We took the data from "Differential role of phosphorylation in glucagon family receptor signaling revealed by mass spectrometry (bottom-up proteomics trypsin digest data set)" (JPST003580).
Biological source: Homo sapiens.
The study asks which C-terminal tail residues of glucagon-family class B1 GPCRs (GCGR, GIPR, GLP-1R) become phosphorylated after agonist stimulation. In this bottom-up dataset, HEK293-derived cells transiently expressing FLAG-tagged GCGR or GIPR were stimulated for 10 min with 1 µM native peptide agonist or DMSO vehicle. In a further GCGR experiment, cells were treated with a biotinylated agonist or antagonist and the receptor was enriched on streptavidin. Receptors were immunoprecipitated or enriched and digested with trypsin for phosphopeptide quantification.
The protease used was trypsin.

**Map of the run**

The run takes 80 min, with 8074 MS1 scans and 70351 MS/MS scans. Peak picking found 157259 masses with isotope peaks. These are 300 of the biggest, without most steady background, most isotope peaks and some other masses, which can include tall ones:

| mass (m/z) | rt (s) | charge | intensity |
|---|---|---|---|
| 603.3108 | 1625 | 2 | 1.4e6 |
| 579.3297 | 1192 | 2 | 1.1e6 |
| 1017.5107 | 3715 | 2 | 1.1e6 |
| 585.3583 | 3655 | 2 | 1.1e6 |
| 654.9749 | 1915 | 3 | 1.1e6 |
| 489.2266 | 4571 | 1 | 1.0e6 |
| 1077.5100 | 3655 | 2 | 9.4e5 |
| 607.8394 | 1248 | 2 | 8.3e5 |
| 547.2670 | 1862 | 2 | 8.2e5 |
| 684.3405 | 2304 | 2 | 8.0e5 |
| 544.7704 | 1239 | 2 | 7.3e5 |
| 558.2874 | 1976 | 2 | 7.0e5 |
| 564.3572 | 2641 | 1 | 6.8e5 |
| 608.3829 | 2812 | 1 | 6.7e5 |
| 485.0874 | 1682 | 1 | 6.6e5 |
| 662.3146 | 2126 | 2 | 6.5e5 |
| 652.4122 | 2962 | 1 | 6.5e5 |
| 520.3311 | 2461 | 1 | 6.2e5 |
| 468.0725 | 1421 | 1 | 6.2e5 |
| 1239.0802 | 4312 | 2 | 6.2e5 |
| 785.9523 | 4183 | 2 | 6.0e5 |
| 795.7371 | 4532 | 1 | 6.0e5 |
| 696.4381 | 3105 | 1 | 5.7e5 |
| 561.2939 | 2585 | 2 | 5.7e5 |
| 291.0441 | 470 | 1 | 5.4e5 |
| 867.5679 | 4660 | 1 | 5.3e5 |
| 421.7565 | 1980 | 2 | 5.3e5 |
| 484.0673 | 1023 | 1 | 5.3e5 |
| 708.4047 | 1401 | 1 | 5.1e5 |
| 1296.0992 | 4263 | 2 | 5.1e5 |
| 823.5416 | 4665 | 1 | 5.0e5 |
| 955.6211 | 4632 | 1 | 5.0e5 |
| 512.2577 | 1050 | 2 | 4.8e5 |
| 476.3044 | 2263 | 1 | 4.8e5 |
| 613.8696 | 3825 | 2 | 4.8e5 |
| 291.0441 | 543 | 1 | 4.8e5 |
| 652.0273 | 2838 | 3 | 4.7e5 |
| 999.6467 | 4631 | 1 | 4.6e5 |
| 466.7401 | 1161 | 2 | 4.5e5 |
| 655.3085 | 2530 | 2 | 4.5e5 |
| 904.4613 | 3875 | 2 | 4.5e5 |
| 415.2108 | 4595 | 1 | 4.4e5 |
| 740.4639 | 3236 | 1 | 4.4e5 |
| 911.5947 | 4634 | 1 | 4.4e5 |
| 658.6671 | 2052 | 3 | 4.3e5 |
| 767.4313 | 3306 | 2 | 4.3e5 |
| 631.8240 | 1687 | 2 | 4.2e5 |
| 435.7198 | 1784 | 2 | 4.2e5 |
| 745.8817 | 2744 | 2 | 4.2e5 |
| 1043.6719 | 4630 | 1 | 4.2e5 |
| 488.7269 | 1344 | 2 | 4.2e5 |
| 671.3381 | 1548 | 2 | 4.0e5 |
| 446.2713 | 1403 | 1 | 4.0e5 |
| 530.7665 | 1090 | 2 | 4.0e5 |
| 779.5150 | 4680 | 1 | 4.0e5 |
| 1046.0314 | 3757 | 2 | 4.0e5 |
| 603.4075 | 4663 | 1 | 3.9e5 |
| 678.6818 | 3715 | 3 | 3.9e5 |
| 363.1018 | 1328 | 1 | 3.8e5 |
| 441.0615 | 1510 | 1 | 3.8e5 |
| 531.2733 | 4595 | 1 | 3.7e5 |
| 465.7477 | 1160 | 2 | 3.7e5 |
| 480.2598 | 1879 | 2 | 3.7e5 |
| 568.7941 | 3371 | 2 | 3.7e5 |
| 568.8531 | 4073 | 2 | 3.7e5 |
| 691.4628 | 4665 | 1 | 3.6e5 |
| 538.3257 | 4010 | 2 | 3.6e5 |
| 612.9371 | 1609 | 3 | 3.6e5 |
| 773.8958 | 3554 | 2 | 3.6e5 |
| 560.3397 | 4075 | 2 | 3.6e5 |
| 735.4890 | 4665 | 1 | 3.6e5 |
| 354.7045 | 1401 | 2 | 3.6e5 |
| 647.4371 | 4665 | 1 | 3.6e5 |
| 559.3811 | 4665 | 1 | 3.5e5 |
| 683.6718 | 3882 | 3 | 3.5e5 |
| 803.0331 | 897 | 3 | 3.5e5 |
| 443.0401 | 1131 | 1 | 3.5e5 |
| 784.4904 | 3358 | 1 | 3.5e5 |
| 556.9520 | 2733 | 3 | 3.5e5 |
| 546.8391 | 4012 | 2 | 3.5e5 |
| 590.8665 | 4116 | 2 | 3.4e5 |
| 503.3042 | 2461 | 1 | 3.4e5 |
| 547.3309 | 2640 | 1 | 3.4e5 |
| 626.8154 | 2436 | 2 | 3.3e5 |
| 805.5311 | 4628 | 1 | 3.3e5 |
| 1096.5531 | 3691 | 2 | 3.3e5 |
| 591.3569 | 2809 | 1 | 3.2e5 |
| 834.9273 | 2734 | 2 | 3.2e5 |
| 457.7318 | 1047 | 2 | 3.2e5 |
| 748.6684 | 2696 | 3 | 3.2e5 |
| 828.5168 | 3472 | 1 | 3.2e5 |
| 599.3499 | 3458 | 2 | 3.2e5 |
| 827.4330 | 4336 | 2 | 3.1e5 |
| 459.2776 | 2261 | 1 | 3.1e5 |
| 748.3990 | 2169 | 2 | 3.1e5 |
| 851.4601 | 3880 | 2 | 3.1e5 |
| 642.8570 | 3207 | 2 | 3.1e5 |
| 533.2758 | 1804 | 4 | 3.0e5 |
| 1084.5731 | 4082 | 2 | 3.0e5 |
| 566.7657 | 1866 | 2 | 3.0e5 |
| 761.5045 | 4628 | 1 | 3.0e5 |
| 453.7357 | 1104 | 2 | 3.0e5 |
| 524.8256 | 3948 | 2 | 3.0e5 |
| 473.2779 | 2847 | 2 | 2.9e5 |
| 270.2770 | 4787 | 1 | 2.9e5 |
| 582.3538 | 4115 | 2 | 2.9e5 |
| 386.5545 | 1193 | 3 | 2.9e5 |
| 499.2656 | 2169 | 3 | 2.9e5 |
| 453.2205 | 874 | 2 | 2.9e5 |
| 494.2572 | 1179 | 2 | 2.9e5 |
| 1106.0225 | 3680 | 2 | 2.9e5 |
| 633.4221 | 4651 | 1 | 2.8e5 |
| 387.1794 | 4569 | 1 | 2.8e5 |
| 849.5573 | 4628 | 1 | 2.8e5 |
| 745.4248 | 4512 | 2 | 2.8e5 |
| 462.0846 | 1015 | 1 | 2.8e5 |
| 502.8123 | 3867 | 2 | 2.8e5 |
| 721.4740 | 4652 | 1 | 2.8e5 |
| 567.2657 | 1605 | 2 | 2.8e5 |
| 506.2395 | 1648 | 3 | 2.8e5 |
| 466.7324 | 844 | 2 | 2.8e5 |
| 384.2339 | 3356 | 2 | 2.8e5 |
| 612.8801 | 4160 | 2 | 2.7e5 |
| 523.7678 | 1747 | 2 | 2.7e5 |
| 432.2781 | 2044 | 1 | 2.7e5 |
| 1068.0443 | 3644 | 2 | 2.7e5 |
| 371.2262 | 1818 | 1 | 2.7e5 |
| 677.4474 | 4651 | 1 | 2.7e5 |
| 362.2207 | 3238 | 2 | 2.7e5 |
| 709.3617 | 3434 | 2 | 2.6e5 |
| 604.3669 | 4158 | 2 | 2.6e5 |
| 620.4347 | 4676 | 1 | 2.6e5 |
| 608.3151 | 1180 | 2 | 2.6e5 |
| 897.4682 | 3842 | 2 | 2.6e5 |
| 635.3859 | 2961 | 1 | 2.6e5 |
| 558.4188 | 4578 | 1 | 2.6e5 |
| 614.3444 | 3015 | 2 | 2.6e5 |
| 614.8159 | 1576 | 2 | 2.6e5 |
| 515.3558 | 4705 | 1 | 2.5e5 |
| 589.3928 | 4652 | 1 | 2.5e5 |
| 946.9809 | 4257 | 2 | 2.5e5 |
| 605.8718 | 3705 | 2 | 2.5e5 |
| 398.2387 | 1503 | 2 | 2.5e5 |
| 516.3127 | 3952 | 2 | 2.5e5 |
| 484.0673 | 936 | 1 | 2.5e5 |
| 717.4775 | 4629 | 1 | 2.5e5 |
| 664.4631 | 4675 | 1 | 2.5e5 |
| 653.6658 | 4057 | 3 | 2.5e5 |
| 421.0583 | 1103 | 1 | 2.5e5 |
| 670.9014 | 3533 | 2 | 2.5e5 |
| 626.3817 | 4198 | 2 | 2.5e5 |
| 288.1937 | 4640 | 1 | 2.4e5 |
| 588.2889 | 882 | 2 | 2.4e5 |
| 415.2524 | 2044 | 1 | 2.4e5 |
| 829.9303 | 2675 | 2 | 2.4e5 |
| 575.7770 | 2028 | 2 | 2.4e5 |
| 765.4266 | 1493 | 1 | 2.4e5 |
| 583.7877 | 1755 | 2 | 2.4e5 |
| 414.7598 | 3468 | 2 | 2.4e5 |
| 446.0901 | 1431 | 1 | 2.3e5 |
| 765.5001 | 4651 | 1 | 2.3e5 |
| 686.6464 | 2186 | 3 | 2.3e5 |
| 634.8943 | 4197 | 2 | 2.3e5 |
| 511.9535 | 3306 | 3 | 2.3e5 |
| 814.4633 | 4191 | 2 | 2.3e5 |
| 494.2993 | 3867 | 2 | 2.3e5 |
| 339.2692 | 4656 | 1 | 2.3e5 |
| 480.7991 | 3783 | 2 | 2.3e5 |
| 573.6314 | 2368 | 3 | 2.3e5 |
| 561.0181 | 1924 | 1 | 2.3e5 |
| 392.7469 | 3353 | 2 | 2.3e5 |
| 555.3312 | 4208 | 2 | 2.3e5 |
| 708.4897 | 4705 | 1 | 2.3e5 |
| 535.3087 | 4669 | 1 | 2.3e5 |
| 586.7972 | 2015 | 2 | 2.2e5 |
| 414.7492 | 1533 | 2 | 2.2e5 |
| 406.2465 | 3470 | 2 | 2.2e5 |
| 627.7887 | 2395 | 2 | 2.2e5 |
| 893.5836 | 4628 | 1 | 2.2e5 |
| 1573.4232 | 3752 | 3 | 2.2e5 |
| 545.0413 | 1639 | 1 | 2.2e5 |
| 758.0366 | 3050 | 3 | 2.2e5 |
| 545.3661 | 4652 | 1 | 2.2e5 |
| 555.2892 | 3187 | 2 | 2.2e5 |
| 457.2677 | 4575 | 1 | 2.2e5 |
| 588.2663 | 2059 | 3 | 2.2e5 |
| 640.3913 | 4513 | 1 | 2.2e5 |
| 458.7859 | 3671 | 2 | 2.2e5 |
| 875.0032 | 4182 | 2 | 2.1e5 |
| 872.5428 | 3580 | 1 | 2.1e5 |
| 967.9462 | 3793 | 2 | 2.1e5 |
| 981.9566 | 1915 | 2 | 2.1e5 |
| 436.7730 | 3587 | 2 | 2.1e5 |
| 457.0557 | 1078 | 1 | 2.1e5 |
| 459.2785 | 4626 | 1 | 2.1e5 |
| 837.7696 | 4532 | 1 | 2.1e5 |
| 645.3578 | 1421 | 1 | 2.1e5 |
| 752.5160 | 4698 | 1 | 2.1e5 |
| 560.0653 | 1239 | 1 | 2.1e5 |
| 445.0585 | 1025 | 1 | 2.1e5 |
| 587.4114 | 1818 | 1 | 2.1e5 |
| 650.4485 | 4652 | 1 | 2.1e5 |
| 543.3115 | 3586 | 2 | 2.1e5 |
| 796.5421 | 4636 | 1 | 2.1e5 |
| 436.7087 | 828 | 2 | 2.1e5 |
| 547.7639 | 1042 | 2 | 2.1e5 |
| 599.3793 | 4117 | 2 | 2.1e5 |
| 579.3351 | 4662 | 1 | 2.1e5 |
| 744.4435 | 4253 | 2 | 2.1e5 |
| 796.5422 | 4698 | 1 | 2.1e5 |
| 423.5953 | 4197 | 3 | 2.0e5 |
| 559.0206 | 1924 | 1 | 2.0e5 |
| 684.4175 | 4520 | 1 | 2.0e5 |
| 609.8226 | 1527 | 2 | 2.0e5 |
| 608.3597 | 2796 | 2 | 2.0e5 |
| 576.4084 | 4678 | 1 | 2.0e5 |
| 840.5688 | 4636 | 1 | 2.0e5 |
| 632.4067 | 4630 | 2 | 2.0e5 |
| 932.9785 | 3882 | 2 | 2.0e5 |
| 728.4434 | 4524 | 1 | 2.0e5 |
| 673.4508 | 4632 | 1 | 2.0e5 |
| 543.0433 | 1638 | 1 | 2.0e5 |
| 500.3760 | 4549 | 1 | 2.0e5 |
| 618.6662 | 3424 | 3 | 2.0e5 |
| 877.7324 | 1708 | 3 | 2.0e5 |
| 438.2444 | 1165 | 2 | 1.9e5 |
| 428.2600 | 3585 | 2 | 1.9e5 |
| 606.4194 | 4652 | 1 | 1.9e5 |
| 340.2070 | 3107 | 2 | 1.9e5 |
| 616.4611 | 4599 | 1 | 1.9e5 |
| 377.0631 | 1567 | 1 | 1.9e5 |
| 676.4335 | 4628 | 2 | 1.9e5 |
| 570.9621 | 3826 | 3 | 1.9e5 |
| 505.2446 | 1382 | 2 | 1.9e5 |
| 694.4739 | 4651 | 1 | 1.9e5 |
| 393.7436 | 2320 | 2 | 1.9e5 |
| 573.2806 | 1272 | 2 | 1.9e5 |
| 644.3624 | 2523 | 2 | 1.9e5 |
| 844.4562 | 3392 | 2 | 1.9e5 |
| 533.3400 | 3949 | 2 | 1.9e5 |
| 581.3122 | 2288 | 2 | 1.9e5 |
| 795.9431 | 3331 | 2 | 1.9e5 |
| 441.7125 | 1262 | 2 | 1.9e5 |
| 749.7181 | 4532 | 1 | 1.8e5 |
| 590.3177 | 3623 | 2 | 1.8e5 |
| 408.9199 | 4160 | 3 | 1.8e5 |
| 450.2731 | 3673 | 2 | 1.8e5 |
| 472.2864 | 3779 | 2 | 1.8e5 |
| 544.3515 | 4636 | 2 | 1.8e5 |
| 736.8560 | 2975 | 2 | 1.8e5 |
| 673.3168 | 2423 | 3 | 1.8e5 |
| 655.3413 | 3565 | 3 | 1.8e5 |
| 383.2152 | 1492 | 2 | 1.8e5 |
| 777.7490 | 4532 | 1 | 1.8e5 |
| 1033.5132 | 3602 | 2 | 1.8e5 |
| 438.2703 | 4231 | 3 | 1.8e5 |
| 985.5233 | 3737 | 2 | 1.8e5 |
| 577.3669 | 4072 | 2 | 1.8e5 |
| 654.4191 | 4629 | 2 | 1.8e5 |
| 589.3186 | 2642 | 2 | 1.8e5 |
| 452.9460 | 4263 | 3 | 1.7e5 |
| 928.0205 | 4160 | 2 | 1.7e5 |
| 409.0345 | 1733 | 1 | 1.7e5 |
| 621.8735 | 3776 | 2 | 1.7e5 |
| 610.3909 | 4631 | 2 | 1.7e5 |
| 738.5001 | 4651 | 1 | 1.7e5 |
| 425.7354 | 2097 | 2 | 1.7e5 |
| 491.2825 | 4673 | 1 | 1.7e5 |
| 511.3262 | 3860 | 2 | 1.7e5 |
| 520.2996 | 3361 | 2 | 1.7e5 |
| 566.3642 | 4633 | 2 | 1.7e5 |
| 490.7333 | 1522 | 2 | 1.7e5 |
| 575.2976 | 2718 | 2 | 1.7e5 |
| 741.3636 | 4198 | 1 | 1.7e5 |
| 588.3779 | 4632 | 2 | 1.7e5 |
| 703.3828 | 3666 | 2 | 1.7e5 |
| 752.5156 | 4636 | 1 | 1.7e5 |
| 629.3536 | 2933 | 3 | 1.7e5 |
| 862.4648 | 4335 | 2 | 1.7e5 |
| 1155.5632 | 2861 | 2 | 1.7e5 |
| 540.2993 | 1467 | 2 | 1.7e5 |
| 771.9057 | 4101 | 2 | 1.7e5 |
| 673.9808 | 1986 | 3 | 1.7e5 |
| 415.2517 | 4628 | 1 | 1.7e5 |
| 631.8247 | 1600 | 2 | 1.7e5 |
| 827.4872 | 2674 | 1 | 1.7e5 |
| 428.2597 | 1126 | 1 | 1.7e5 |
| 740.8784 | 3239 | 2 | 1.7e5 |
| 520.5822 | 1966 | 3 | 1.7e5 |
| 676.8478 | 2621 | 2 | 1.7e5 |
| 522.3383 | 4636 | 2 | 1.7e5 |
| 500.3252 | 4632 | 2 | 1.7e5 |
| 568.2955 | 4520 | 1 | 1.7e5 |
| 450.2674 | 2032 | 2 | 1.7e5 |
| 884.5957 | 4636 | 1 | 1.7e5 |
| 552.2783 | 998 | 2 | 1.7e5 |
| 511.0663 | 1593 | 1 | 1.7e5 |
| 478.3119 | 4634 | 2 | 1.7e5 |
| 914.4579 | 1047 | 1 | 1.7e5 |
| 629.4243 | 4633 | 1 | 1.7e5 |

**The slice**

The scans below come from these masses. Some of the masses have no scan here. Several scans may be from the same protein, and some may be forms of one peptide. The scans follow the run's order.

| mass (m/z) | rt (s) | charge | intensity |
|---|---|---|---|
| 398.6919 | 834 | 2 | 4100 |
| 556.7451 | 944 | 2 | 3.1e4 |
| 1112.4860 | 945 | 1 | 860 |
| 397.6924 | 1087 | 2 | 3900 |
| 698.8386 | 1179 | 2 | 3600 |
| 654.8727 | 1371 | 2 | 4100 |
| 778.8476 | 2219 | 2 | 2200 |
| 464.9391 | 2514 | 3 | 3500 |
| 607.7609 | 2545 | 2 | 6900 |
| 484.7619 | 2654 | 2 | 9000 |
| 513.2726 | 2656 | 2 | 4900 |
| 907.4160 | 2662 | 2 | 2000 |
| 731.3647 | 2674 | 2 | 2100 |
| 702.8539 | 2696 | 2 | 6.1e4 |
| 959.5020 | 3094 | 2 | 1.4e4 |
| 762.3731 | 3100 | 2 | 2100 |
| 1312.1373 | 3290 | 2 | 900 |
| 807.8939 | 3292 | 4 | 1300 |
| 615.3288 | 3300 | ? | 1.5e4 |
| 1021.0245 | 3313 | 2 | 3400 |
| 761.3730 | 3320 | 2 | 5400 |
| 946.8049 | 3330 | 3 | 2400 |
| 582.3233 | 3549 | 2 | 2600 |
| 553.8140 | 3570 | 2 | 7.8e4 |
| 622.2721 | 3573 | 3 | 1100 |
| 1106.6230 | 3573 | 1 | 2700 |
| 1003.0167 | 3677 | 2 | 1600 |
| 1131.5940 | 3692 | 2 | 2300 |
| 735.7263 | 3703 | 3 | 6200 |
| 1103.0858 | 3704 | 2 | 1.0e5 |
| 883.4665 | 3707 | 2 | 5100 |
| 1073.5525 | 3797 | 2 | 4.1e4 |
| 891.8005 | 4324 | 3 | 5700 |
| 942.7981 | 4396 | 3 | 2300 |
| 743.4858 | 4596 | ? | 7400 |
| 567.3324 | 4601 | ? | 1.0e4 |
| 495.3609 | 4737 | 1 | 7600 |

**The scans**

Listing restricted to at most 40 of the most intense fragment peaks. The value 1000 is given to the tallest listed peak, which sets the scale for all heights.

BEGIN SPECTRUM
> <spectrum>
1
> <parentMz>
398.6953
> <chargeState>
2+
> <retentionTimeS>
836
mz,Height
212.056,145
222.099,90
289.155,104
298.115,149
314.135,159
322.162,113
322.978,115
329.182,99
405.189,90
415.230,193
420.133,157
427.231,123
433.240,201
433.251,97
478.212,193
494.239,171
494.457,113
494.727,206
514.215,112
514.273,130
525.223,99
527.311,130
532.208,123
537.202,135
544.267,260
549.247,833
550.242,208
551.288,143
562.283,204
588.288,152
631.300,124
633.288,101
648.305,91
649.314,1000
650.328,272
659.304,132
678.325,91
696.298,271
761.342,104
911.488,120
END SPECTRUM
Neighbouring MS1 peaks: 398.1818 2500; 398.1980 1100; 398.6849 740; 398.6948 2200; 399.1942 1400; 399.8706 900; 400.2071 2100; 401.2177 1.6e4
Peak annotations: none
Match: unassigned

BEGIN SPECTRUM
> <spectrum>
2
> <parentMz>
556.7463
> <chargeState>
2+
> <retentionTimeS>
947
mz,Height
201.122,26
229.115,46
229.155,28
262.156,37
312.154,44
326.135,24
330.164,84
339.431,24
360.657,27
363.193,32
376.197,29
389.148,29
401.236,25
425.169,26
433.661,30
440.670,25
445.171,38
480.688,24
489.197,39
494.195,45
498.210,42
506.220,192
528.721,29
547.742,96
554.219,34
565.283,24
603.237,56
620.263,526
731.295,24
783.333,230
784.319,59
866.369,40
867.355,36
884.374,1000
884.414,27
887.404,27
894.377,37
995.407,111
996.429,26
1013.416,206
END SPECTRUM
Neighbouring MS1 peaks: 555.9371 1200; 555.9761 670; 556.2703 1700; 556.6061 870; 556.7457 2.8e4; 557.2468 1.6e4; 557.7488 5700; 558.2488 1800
Peak annotations:
262.16 y2 +SR
506.22 y4 +DE
620.26 y5 +N
783.33 y6 +Y
884.37 y7 +T
1013.42 y8 +E
229.12 b2 +VE
330.16 b3 +T
489.20 y4-NH3
603.24 y5-NH3
866.37 y7-H2O
867.36 y7-NH3
995.41 y8-H2O
498.21 y8-H2O(2+)
312.15 b3-H2O
201.12 a2
547.74 precursor-H2O(2+)
Match: VETYNDESR
Posterior probability: 0.99

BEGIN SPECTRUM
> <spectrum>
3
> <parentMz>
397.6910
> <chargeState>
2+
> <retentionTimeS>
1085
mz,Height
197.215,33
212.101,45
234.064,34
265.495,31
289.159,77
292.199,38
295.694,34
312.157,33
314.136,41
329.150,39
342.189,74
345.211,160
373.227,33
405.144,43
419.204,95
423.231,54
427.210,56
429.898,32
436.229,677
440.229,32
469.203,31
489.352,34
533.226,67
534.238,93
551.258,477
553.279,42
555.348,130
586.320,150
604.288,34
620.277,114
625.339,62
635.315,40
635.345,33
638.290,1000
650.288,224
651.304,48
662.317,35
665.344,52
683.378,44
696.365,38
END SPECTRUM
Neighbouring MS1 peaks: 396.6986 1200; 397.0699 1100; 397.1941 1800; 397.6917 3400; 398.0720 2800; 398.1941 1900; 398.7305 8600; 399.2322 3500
Peak annotations:
289.16 y3 +GGR
436.23 y4 +F
551.26 y5 +D
638.29 y6 +S
620.28 b6
419.20 y4-NH3
534.24 y5-NH3
Match: (cam)-VSDFGGR
Posterior probability: 0.85

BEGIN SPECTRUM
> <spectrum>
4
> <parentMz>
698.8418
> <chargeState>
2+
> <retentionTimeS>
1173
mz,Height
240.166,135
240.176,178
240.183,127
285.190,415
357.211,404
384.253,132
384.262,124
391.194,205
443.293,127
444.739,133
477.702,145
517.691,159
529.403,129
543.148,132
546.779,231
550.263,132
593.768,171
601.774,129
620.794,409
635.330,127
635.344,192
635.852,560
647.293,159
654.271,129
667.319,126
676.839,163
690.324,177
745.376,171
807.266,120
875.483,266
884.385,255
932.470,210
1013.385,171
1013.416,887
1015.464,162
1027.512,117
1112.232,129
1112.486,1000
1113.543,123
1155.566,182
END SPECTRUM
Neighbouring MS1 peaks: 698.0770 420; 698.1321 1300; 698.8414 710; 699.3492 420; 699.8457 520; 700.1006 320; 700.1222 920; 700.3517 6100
Peak annotations:
391.19 y3 +ESR
1013.42 y8
1112.49 y9 +V
620.79 y10(2+) +K
285.19 b2 +(cam)-VK
384.26 b3 +V
690.32 precursor-NH3(2+)
357.21 KVE internal
Match: (cam)-VKVETYNDESR
Posterior probability: 0.80

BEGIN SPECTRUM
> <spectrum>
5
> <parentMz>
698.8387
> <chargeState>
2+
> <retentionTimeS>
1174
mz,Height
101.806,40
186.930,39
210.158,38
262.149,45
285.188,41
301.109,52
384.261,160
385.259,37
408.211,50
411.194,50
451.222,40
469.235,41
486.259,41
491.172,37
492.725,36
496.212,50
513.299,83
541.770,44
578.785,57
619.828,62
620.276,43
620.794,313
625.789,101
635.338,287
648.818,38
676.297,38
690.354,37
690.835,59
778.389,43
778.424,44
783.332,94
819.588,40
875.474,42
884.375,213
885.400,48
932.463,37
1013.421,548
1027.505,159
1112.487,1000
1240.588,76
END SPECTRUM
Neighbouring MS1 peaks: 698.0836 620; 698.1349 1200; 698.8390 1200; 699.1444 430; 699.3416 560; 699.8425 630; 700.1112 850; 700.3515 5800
Relative to scan 2, the neutral mass is about 284.18 Da heavier. Recurring here: that scan's y2, y5, y6, y7 and y8. Moved by the same mass: that scan's b2 to 513.30 (b4 here).
Peak annotations:
262.15 y2 +SR
620.28 y5 +NDE
783.33 y6 +Y
884.38 y7 +T
1013.42 y8 +E
1112.49 y9 +V
1240.59 y10 +K
620.79 y10(2+)
285.19 b2 +(cam)-VK
384.26 b3 +V
513.30 b4 +E
Match: (cam)-VKVETYNDESR
Posterior probability: 0.90

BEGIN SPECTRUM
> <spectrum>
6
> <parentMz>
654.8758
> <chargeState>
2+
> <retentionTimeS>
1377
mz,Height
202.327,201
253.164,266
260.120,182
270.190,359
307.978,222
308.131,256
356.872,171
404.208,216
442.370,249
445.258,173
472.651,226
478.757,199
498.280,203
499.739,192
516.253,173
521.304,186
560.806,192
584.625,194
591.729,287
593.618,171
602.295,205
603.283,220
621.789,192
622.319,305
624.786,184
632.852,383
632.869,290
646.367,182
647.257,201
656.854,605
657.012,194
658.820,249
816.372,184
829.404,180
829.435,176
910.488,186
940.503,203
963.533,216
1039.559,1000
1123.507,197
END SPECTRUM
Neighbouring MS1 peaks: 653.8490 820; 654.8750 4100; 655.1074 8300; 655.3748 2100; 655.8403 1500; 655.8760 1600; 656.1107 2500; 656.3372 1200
Peak annotations:
829.40 y8
1039.56 y10 +PI
270.19 b2 +IR
940.50 b9
253.16 b2-NH3
646.37 precursor-NH3(2+)
Match: IRPITTGNSPPR
Posterior probability: 0.35

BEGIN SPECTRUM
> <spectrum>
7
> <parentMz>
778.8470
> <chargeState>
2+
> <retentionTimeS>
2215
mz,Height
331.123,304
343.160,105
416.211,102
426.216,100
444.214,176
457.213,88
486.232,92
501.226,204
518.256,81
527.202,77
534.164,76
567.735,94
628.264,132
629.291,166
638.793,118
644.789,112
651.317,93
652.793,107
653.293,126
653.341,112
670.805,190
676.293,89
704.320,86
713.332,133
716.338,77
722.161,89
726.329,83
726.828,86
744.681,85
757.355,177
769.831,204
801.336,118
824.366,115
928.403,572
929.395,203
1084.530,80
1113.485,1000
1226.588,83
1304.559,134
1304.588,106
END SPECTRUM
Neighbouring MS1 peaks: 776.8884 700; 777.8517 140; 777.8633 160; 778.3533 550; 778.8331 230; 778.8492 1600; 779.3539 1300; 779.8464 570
Peak annotations:
628.26 y5
928.40 y8 +GDK
1113.49 y10 +GQ
1226.59 y11 +L
670.81 y12(2+) +N
331.12 b3 +SEN
444.21 b4 +L
501.23 b5 +G
629.29 b6 +Q
801.34 b8 +GD
1304.59 b12
652.79 b12(2+)
726.33 b13(2+) +F
726.83 y13-NH3(2+)
769.83 precursor-H2O(2+)
653.29 b12(2+)+i
Match: SENLGQGDKPDYFS
Posterior probability: 0.99

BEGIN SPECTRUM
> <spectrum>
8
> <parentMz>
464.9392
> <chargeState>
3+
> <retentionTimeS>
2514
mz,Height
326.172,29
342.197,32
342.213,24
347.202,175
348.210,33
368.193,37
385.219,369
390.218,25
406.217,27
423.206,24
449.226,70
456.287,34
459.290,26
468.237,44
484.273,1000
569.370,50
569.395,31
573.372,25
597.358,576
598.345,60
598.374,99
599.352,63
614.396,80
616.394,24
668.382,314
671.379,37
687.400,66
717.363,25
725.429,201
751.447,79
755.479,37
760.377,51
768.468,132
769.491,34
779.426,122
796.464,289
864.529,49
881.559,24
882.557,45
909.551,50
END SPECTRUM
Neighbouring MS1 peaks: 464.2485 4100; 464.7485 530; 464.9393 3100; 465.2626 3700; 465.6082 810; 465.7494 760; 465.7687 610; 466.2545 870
Peak annotations:
347.20 y3 +TAR
668.38 y6 +AIH
385.22 b3 +RLD
725.43 b6 +VLQ
796.46 b7 +A
909.55 b8 +I
368.19 b3-NH3
390.22 b7-NH3(2+)
768.47 a7
881.56 a8
Match: RLDVLQAIHTAR
Posterior probability: 0.90

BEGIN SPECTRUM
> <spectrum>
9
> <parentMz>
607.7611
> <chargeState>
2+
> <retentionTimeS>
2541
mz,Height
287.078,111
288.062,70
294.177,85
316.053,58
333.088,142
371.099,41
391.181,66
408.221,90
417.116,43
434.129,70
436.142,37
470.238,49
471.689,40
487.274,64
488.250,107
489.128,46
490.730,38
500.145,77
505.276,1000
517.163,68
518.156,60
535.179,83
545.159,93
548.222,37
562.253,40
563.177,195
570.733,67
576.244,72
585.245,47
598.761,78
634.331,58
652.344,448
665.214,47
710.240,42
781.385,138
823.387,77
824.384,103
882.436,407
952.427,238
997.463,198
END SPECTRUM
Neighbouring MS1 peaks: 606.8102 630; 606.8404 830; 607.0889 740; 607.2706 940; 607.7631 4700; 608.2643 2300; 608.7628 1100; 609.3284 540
Peak annotations:
294.18 y2 +FK
408.22 y3 +N
505.28 y4 +P
652.34 y5 +F
781.39 y6 +E
882.44 y7 +T
997.46 y8 +D
333.09 b2 +(cam)-C(cam)D
434.13 b3 +T
563.18 b4 +E
710.24 b5 +F
488.25 y4-NH3
545.16 b4-H2O
535.18 a4
598.76 precursor-H2O(2+)
Match: (cam)-C(cam)DTEFPNFK
Posterior probability: 0.90

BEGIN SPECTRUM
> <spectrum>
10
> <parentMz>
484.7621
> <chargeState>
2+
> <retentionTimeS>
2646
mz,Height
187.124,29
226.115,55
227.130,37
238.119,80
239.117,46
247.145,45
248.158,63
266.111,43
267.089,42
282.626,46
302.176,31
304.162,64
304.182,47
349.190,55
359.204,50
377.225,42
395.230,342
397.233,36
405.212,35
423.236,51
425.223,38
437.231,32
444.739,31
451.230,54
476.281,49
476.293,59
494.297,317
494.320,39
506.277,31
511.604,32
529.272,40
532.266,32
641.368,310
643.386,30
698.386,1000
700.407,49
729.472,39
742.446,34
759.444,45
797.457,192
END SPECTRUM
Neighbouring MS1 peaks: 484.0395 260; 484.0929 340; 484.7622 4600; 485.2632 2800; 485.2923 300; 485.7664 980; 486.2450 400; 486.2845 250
Peak annotations:
248.16 y2 +TK
395.23 y3 +F
494.30 y4 +V
641.37 y5 +F
698.39 y6 +G
797.46 y7 +V
377.23 y3-H2O
476.29 y4-H2O
247.15 FV internal
Match: GNVGFVFTK
Posterior probability: 0.99

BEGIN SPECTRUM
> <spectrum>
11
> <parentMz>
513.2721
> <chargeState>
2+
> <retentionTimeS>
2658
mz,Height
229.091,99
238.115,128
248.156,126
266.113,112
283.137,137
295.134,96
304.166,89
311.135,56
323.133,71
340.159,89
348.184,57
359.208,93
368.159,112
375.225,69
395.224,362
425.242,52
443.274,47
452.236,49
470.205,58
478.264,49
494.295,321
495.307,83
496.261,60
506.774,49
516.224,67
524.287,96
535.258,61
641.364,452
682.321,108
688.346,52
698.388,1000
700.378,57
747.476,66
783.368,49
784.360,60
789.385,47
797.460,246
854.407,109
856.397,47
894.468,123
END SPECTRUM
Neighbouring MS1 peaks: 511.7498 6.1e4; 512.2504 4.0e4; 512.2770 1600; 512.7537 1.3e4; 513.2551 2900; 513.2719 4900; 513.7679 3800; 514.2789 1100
Relative to scan 10, the neutral mass is about 57.02 Da heavier. Recurring here: scan 10's y2, y3, y4, y5, y6 and y7.
Peak annotations:
248.16 y2 +TK
395.22 y3 +F
494.30 y4 +V
641.36 y5 +F
698.39 y6 +G
797.46 y7 +V
229.09 b2 +(cam)-GN
894.47 y8-NH3
311.14 b3-NH3
368.16 b4-NH3
304.17 VGF internal
Match: (cam)-GNVGFVFTK
Posterior probability: 0.70

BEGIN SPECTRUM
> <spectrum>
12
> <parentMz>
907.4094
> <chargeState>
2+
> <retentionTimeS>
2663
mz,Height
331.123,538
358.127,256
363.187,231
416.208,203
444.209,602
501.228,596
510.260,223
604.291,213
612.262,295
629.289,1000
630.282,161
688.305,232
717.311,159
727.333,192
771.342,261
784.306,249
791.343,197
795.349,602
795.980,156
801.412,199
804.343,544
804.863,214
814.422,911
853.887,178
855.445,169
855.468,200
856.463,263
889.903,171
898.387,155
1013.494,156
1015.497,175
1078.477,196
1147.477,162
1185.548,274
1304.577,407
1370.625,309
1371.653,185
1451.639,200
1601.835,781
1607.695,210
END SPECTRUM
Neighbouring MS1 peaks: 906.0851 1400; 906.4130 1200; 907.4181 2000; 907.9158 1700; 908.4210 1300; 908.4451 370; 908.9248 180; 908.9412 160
Against scan 7, the neutral mass is about 257.12 Da heavier. Recurring here: scan 7's b3, b4, b5, b6 and b12. Moved by the same mass: scan 7's y8 to 1185.55 (y11 here), y10 to 1370.63 (y13 here).
Peak annotations:
363.19 y4
510.26 y5 +F
1013.49 y9
1185.55 y11 +GD
1370.63 y13 +GQ
331.12 b3 +SEN
444.21 b4 +L
501.23 b5 +G
629.29 b6 +Q
1304.58 b12
1451.64 b13 +F
612.26 b6-NH3
784.31 b8-NH3
717.31 b13-H2O(2+)
1607.70 b15-H2O
804.34 b15-H2O(2+)
853.89 b16-H2O(2+)
Match: SENLGQGDKPDYFSSVA
Posterior probability: 0.90

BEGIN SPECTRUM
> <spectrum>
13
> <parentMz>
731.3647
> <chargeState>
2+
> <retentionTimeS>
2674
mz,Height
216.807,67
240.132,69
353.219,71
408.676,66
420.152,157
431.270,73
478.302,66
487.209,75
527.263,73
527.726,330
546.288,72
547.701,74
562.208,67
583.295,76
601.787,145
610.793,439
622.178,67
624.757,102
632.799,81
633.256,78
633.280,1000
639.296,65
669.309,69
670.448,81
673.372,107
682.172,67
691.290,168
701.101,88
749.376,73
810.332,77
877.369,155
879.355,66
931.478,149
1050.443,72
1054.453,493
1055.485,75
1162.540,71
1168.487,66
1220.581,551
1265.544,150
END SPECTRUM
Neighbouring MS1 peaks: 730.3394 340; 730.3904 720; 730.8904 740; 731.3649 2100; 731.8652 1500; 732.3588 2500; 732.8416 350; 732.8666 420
Peak annotations:
691.29 y6
877.37 y7 +W
1162.54 y10 +ATL
487.21 y8-NH3(2+)
353.22 b4-H2O
Match: VVTATLWGE(cam)DADK
Posterior probability: 0.15
Other contenders: VVTATLWGED(cam)ADK (prob. 0.10); VVTATLWGEDAD(cam)K (prob. 0.10)

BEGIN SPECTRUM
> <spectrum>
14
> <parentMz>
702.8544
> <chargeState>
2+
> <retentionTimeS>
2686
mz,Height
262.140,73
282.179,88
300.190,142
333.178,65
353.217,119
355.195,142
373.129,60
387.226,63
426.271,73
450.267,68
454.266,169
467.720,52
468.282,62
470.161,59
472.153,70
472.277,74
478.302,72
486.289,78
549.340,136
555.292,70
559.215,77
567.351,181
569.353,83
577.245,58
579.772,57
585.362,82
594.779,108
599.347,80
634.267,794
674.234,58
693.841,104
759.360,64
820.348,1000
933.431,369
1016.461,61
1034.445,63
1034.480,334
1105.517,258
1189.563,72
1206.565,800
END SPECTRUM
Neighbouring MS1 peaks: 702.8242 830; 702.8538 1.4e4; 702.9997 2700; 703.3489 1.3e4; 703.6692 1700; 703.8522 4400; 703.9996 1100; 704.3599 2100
Peak annotations:
262.14 y2 +DK
333.18 y3 +A
577.25 y5 +ED
634.27 y6 +G
820.35 y7 +W
933.43 y8 +L
1034.48 y9 +T
1105.52 y10 +A
1206.57 y11 +T
300.19 b3 +VVT
472.28 b5 +AT
585.36 b6 +L
1016.46 y9-H2O
594.78 y11-H2O(2+)
282.18 b3-H2O
353.22 b4-H2O
454.27 b5-H2O
567.35 b6-H2O
387.23 TATL internal
Match: VVTATLWGEDADK
Posterior probability: 0.99

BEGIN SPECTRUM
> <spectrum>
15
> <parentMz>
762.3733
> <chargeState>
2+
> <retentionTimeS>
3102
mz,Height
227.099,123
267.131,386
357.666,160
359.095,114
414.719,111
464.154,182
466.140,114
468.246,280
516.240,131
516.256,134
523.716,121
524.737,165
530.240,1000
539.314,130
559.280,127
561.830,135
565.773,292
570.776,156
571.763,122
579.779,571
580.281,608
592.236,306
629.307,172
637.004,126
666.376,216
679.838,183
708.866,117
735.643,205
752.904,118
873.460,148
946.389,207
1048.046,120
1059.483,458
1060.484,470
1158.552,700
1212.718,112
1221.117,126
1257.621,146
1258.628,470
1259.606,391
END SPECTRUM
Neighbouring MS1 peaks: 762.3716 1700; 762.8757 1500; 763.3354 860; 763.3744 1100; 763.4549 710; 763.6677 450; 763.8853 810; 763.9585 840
Peak annotations:
267.13 y2 +TF
464.15 b4
592.24 b5 +K
946.39 b8 +PEQ
1059.48 b9 +L
530.24 b9(2+)
1158.55 b10 +V
579.78 b10(2+)
1257.62 b11 +V
629.31 b11(2+)
679.84 b12(2+) +T
359.10 b3-H2O
570.78 b10-H2O(2+)
468.25 PEQL internal
580.28 b10(2+)+i
1060.48 b9+i
Match: SEC(cam)SKPEQLVVTF
Posterior probability: 0.99

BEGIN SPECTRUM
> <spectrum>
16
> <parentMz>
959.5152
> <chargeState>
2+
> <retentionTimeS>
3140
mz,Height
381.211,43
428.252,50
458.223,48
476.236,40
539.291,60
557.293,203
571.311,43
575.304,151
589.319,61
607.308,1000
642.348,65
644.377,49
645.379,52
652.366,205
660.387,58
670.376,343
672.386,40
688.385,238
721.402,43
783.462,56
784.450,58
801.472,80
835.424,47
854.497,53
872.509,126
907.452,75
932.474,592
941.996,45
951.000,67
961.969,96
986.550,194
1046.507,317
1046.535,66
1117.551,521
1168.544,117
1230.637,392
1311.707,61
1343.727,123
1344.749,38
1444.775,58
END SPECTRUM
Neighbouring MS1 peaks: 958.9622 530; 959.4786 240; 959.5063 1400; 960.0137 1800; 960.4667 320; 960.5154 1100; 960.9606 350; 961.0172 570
Peak annotations:
381.21 y3 +AYK
607.31 y5 +PE
835.42 y7 +DI
932.47 y8 +P
1046.51 y9 +N
1117.55 y10 +A
1230.64 y11 +I
1343.73 y12 +I
1444.78 y13 +T
575.30 b6
688.39 b7 +I
801.47 b8 +I
872.51 b9 +A
986.55 b10 +N
1311.71 b13 +PDI
557.29 b6-H2O
670.38 b7-H2O
783.46 b8-H2O
854.50 b9-H2O
951.00 precursor-NH3(2+)
Match: VLSSSTIIANPDIPEAYK
Posterior probability: 0.99

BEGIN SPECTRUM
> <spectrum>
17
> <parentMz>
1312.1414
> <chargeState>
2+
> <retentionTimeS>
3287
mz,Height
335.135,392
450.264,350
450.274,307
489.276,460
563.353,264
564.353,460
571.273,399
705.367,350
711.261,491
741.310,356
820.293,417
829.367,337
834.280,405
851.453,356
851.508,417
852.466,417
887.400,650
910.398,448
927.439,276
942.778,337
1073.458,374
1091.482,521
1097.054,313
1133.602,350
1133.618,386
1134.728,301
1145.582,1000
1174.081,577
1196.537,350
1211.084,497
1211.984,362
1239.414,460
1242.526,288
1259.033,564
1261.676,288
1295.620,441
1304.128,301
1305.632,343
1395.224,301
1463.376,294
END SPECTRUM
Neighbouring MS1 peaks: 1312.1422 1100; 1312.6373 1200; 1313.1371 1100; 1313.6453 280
Peak annotations:
450.27 y4
563.35 y5 +I
1133.62 y11
1261.68 y12 +Q
335.14 b3 +(cam)-YGG
741.31 b7
Match: (cam)-YGGPPPDSVYSGQQPSVGTEIFVGK
Posterior probability: 0.40

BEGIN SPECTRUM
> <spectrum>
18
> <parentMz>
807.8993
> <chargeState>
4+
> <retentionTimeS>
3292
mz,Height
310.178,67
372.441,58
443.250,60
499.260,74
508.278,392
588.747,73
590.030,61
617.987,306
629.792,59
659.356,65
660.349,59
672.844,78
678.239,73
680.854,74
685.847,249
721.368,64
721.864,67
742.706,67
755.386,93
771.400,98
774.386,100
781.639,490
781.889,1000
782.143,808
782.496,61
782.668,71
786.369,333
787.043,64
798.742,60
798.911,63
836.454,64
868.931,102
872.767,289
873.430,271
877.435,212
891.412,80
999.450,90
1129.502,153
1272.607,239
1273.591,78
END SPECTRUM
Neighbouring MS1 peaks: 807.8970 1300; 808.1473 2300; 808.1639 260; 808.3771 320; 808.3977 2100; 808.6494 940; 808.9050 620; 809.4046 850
Peak annotations:
310.18 y2 +YK
508.28 y4 +PT
786.37 y6 +YD
1129.50 y9 +DDI
685.85 y11(2+) +IK
617.99 y15(3+)
Match: (cam)-LETMPLYLEDDIRPDIKDDIYDPTYK
Posterior probability: 0.10
Other contenders: LETMPLYLEDD(cam)IRPDIKDDIYDPTYK (prob. 0.05); LETMPLYLEDDIRPD(cam)IKDDIYDPTYK (prob. 0.05); LETMPLYLED(cam)DIRPDIKDDIYDPTYK (prob. 0.05)

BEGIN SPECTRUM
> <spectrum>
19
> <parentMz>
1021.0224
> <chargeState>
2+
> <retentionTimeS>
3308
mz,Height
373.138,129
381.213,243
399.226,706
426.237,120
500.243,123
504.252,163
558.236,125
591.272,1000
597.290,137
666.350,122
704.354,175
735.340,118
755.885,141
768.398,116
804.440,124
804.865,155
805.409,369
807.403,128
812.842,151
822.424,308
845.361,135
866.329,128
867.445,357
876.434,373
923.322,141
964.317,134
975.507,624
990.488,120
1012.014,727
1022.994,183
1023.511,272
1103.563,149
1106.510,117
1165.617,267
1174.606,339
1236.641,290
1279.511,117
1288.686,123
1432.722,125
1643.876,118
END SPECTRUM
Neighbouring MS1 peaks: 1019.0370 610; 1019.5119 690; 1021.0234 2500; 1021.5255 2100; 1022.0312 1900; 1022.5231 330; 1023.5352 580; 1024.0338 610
Peak annotations: none
Match: unknown

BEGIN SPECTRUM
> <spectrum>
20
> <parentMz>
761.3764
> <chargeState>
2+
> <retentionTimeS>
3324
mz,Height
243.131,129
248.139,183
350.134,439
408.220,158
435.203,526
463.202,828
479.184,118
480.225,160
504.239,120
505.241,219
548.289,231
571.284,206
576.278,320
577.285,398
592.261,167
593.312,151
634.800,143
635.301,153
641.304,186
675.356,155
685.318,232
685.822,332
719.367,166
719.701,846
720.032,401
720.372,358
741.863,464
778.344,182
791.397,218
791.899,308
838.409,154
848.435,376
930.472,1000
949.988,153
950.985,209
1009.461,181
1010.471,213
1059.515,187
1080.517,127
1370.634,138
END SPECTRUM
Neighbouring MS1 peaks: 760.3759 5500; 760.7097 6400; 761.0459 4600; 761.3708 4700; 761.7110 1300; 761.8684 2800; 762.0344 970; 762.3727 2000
Peak annotations:
408.22 y3 +FNK
571.28 y4 +Y
930.47 y7 +PYV
1059.52 y8 +E
350.13 b3 +YGE
592.26 b5 +LE
Match: YGELEPYVYFNK
Posterior probability: 0.90

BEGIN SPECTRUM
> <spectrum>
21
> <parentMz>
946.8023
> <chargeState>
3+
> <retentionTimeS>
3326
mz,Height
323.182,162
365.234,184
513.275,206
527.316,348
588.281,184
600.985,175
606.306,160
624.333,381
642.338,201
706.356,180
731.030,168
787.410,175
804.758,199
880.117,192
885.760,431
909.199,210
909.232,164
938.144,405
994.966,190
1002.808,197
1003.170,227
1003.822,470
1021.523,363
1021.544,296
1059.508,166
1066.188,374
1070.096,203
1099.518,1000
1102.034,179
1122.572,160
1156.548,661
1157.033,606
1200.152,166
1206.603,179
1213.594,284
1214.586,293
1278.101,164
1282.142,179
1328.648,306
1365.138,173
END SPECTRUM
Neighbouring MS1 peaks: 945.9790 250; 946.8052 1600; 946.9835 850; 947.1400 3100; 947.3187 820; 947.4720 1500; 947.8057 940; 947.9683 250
Peak annotations:
1099.52 y18(2+)
1156.55 y19(2+) +N
527.32 b5
624.33 b6-NH3
Match: LATQLNPLVEEEQLSSNC(cam)VC(cam)QIHR
Posterior probability: 0.60

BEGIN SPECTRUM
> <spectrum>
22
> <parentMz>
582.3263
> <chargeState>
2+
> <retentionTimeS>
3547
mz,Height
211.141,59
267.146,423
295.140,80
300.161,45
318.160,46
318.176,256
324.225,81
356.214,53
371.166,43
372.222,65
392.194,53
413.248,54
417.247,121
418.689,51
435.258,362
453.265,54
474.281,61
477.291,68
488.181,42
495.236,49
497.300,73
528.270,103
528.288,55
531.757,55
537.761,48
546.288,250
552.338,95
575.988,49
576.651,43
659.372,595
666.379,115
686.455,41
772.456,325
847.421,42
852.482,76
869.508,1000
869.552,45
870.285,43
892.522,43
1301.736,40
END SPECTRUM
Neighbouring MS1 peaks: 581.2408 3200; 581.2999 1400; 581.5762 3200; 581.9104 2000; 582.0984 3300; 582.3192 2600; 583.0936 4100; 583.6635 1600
Peak annotations: none
Match: none found

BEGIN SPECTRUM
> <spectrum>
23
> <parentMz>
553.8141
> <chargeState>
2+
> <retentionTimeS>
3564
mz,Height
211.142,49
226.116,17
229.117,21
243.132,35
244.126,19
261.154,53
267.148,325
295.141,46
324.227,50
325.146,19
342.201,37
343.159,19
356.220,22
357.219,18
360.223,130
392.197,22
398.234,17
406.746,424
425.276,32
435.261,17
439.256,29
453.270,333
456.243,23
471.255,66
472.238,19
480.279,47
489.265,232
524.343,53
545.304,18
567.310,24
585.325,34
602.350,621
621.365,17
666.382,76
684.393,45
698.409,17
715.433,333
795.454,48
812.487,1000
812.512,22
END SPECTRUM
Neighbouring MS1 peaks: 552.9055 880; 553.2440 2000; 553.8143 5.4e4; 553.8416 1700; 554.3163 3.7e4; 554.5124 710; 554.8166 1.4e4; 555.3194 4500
Peak annotations:
261.15 y2 +NK
360.22 y3 +V
489.27 y4 +E
602.35 y5 +I
715.43 y6 +L
812.49 y7 +P
406.75 y7(2+)
480.28 y8(2+) +F
295.14 b2 +FF
392.20 b3 +P
244.13 y2-NH3
471.26 y4-H2O
472.24 y4-NH3
585.33 y5-NH3
698.41 y6-NH3
795.45 y7-NH3
398.23 y7-NH3(2+)
267.15 a2
545.30 precursor-NH3(2+)
211.14 PL internal
229.12 EV internal
243.13 IE internal
324.23 PLI internal
342.20 IEV internal
343.16 EVN internal
453.27 PLIE internal
456.24 IEVN internal
666.38 PLIEVN internal
Match: FFPLIEVNK
Posterior probability: 0.99

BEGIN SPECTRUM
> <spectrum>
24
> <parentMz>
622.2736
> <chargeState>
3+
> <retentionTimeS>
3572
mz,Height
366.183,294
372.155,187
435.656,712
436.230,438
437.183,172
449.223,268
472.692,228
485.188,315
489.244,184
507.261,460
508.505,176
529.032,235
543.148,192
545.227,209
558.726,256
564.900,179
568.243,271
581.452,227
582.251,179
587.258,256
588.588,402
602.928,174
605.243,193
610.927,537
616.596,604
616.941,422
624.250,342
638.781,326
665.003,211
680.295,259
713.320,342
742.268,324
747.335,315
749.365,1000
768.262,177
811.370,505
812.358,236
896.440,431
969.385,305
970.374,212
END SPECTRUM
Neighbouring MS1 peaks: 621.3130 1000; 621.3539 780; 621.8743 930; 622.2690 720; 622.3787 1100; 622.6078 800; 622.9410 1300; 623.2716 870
Peak annotations:
436.23 y3 +NFR
507.26 y4 +A
749.37 y6 +QN
896.44 y7 +F
747.34 y12(2+)
811.37 y13(2+) +Q
372.16 b3 +NEQ
969.39 b8
616.60 precursor-NH3(3+)
489.24 VFQN internal
Match: NEQAFEEVFQNANFR + a sodium ion in place of a proton (+21.982 Da) (site open)
Posterior probability: 0.40

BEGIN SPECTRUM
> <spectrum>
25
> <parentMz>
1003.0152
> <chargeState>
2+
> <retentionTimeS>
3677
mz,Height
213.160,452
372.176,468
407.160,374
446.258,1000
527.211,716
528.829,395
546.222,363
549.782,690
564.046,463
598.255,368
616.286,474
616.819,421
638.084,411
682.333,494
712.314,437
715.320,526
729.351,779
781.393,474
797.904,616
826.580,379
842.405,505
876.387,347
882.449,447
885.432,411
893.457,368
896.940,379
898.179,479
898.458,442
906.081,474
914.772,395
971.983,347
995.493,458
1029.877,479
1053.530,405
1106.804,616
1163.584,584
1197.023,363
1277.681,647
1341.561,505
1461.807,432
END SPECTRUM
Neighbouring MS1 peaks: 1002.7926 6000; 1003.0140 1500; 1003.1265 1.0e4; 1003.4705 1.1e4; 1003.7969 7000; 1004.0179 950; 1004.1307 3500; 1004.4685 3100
Peak annotations:
446.26 y4
1163.58 y11
729.35 b7
527.21 b5-H2O
598.26 b6-H2O
712.31 b7-NH3
Match: QESAEAILGQNAAYLGELK
Posterior probability: 0.45

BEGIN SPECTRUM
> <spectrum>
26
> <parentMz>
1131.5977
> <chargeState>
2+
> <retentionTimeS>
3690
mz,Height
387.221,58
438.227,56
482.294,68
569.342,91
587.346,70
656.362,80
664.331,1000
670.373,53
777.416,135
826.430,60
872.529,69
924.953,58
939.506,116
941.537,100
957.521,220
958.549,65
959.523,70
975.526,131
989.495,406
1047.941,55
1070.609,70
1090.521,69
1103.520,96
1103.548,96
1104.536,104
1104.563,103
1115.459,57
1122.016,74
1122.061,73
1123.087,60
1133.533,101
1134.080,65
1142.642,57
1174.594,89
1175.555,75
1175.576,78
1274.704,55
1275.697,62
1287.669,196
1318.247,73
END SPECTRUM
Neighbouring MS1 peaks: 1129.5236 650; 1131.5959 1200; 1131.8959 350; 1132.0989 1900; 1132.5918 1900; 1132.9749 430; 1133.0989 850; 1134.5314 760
Peak annotations:
664.33 y5
777.42 y6 +I
989.50 y8 +PD
1103.55 y9 +N
1174.59 y10 +A
1287.67 y11 +I
387.22 b4
587.35 b6 +LS
975.53 b10
482.29 b5-H2O
656.36 b7-H2O
957.52 b10-H2O
1070.61 b11-H2O
1123.09 precursor-NH3(2+)
Match: SLSVLSSSTIIANPDIPE(cam)AYK
Posterior probability: 0.30

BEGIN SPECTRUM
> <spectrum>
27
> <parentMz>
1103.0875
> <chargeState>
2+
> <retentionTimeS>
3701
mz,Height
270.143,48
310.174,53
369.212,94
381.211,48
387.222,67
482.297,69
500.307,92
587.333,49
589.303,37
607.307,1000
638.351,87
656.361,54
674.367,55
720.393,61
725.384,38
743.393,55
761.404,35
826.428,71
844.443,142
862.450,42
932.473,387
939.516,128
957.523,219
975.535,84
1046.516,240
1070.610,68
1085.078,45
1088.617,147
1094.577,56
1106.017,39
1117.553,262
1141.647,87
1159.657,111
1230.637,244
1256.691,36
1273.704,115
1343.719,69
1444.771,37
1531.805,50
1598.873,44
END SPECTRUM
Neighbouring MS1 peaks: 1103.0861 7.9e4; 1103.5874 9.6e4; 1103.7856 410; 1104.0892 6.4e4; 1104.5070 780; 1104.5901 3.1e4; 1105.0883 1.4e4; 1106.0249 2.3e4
Against scan 16, the neutral mass is about 287.14 Da heavier. Recurring here: that scan's y3, y5, y8, y9, y10, y11, y12 and y13. Shifted by that mass: that scan's b6 to 862.45 (b9 here), b7 to 975.54 (b10 here), b8 to 1088.62 (b11 here), b9 to 1159.66 (b12 here), b10 to 1273.70 (b13 here).
Peak annotations:
310.17 y2 +YK
381.21 y3 +A
607.31 y5 +PE
720.39 y6 +I
932.47 y8 +PD
1046.52 y9 +N
1117.55 y10 +A
1230.64 y11 +I
1343.72 y12 +I
1444.77 y13 +T
1531.81 y14 +S
387.22 b4
500.31 b5 +L
587.33 b6 +S
674.37 b7 +S
761.40 b8 +S
862.45 b9 +T
975.54 b10 +I
1088.62 b11 +I
1159.66 b12 +A
1273.70 b13 +N
1598.87 b16 +PDI
589.30 y5-H2O
270.14 b3-H2O
369.21 b4-H2O
482.30 b5-H2O
656.36 b7-H2O
743.39 b8-H2O
844.44 b9-H2O
957.52 b10-H2O
1070.61 b11-H2O
1141.65 b12-H2O
1094.58 precursor-NH3(2+)
Match: SLSVLSSSTIIANPDIPEAYK
Posterior probability: 0.99

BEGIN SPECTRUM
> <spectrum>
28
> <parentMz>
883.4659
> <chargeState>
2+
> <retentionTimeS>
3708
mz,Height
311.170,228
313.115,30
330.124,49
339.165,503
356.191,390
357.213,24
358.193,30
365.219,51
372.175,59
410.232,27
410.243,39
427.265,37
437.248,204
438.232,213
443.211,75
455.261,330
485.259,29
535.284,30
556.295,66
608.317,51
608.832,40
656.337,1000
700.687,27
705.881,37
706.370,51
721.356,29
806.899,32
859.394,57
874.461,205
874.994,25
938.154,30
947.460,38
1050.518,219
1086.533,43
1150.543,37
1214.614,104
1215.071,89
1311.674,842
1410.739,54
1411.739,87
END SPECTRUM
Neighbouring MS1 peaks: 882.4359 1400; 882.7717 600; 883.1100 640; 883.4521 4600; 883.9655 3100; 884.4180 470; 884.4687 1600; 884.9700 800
Peak annotations: none
Match: none found

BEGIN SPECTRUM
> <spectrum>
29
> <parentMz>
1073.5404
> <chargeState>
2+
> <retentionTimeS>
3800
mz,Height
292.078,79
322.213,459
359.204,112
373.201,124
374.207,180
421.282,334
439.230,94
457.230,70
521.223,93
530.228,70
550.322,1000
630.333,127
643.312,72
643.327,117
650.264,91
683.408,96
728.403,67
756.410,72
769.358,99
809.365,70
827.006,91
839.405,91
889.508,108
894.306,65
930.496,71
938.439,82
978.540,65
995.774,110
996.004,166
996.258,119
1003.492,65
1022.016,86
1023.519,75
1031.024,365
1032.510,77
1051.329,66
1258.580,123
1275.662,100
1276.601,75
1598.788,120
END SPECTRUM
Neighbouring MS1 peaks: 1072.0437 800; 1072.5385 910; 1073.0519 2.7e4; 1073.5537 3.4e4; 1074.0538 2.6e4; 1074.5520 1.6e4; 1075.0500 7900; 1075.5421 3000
Peak annotations:
1275.66 y12
1276.60 b14
1258.58 b14-H2O
Match: M(ox)SAGGASVPPPPNPAVSFPPPR
Posterior probability: 0.45
Other contenders: DFNRTPGSRQASPTEVVER (prob. 0.20)

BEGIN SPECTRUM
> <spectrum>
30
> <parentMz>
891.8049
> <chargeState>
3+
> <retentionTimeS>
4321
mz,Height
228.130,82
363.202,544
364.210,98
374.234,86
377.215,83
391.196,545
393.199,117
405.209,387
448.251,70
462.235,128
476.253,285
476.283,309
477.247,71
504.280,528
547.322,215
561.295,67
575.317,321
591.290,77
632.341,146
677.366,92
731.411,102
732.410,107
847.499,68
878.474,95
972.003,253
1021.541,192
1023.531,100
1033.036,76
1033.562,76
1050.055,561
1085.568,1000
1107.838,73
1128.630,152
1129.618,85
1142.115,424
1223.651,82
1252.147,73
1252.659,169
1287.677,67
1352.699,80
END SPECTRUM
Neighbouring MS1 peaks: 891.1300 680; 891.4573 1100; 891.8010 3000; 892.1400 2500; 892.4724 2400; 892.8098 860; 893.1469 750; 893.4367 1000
Peak annotations:
374.23 y3 +LNK
1128.63 y11
1352.70 y13 +SH
972.00 y18(2+)
1021.54 y19(2+) +V
1050.06 y20(2+) +G
1085.57 y21(2+) +A
1142.12 y22(2+) +I
1223.65 y23(2+) +Y
1252.15 y24(2+) +G
1287.68 y25(2+) +A
391.20 b4
504.28 b5 +I
575.32 b6 +A
632.34 b7 +G
731.41 b8 +V
878.47 b9 +F
363.20 a4
476.28 a5
547.32 a6
1252.66 y24(2+)+i
Match: VAGYIAGVFC(cam)AIVSHPADSVVSVLNK
Posterior probability: 0.90

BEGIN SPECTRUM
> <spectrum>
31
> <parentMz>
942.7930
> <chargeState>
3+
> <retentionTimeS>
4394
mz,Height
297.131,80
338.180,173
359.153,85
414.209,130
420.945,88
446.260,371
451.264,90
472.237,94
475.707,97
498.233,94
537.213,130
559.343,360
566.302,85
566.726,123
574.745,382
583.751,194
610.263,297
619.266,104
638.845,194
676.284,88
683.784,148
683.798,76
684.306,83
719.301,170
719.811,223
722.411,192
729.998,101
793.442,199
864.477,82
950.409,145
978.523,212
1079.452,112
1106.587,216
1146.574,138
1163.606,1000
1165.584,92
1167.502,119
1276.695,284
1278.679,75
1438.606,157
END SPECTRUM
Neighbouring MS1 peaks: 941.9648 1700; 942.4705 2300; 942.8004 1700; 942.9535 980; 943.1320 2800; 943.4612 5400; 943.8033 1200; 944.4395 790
Peak annotations:
446.26 y4
559.34 y5 +L
722.41 y6 +Y
793.44 y7 +A
864.48 y8 +A
978.52 y9 +N
1106.59 y10 +Q
1163.61 y11 +G
1276.70 y12 +L
638.85 y12(2+)
414.21 b3 +QWV
950.41 b7
1079.45 b8 +E
1146.57 y11-NH3
297.13 b2-H2O
498.23 b4-NH3
359.15 SAEA internal
537.21 TC(cam)FQ internal
Match: QWVTC(cam)FQESAEAILGQNAAYLGELK
Posterior probability: 0.99

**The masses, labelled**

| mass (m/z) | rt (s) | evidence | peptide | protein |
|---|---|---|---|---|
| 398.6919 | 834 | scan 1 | unknown | - |
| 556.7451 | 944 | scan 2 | VETYNDESR | RPA1 |
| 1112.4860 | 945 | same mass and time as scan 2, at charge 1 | VETYNDESR | RPA1 |
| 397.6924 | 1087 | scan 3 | (cam)-VSDFGGR | RPA1 |
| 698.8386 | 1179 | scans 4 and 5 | (cam)-VKVETYNDESR | RPA1 |
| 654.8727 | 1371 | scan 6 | IRPITTGNSPPR (only a guess) | RPA1, if the peptide is right |
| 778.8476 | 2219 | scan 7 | SENLGQGDKPDYFS | RPA1 |
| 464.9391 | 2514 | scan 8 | RLDVLQAIHTAR | PEX26 |
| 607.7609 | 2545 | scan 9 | (cam)-C(cam)DTEFPNFK | RPA1 |
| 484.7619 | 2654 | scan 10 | GNVGFVFTK | RPLP0 (or a close relative) |
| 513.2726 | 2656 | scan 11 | (cam)-GNVGFVFTK (uncertain) | RPLP0 (or a close relative), if the peptide is right |
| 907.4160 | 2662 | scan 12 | SENLGQGDKPDYFSSVA | RPA1 |
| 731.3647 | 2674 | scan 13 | VVTATLWGE(cam)DADK (only a guess) | RPA1, if the peptide is right |
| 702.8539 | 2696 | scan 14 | VVTATLWGEDADK | RPA1 |
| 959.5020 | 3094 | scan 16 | VLSSSTIIANPDIPEAYK | RPA1 |
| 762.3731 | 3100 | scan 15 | SEC(cam)SKPEQLVVTF | SLC25A3 (or a close relative) |
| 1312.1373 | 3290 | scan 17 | (cam)-YGGPPPDSVYSGQQPSVGTEIFVGK (only a guess) | SYNCRIP, if the peptide is right |
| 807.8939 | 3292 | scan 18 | (cam)-LETMPLYLEDDIRPDIKDDIYDPTYK (only a guess) | SCD, if the peptide is right |
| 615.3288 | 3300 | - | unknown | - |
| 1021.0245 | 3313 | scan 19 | unknown | - |
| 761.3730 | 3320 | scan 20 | YGELEPYVYFNK | SFXN2 |
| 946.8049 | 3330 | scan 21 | LATQLNPLVEEEQLSSNC(cam)VC(cam)QIHR (uncertain) | RPA1, if the peptide is right |
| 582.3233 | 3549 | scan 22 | unknown | - |
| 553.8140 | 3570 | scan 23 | FFPLIEVNK | RPA1 |
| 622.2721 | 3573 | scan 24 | NEQAFEEVFQNANFR with a sodium ion in place of a proton (+21.982 Da) (unlocalised) (only a guess) | RPA1, if the peptide is right |
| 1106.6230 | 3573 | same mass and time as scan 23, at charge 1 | FFPLIEVNK | RPA1 |
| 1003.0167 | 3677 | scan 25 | QESAEAILGQNAAYLGELK (only a guess) | RPA1, if the peptide is right |
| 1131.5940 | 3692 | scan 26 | SLSVLSSSTIIANPDIPE(cam)AYK (only a guess) | RPA1, if the peptide is right |
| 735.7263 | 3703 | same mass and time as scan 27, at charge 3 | SLSVLSSSTIIANPDIPEAYK | RPA1 |
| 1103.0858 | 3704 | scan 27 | SLSVLSSSTIIANPDIPEAYK | RPA1 |
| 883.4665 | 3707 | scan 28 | unknown | - |
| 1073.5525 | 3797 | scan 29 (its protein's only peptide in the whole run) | M(ox)SAGGASVPPPPNPAVSFPPPR (only a guess) | MAL2, if the peptide is right (rests on one peptide) |
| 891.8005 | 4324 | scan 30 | VAGYIAGVFC(cam)AIVSHPADSVVSVLNK | SLC25A3 (or a close relative) |
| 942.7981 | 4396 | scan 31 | QWVTC(cam)FQESAEAILGQNAAYLGELK | RPA1 |
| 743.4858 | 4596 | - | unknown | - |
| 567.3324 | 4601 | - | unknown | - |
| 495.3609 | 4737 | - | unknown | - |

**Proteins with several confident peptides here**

- Scans 2, 3, 5, 7, 9, 12, 14, 16, 23, 27 and 31: 11 peptides of Replication protein A 70 kDa DNA-binding subunit (RPA1, P27694). These scans cover residues 245-253, 355-367, 383-410, 450-466, 503-511, 527-551 and 576-586 of its 616 residues. Scans 4, 6, 13, 21, 24, 25 and 26 may belong here too.
- Scans 15 and 30: 2 peptides of Isoform B of Solute carrier family 25 member 3 (SLC25A3, Q00325-2). These scans cover residues 254-292 of its 361 residues. Each could also come from a close relative.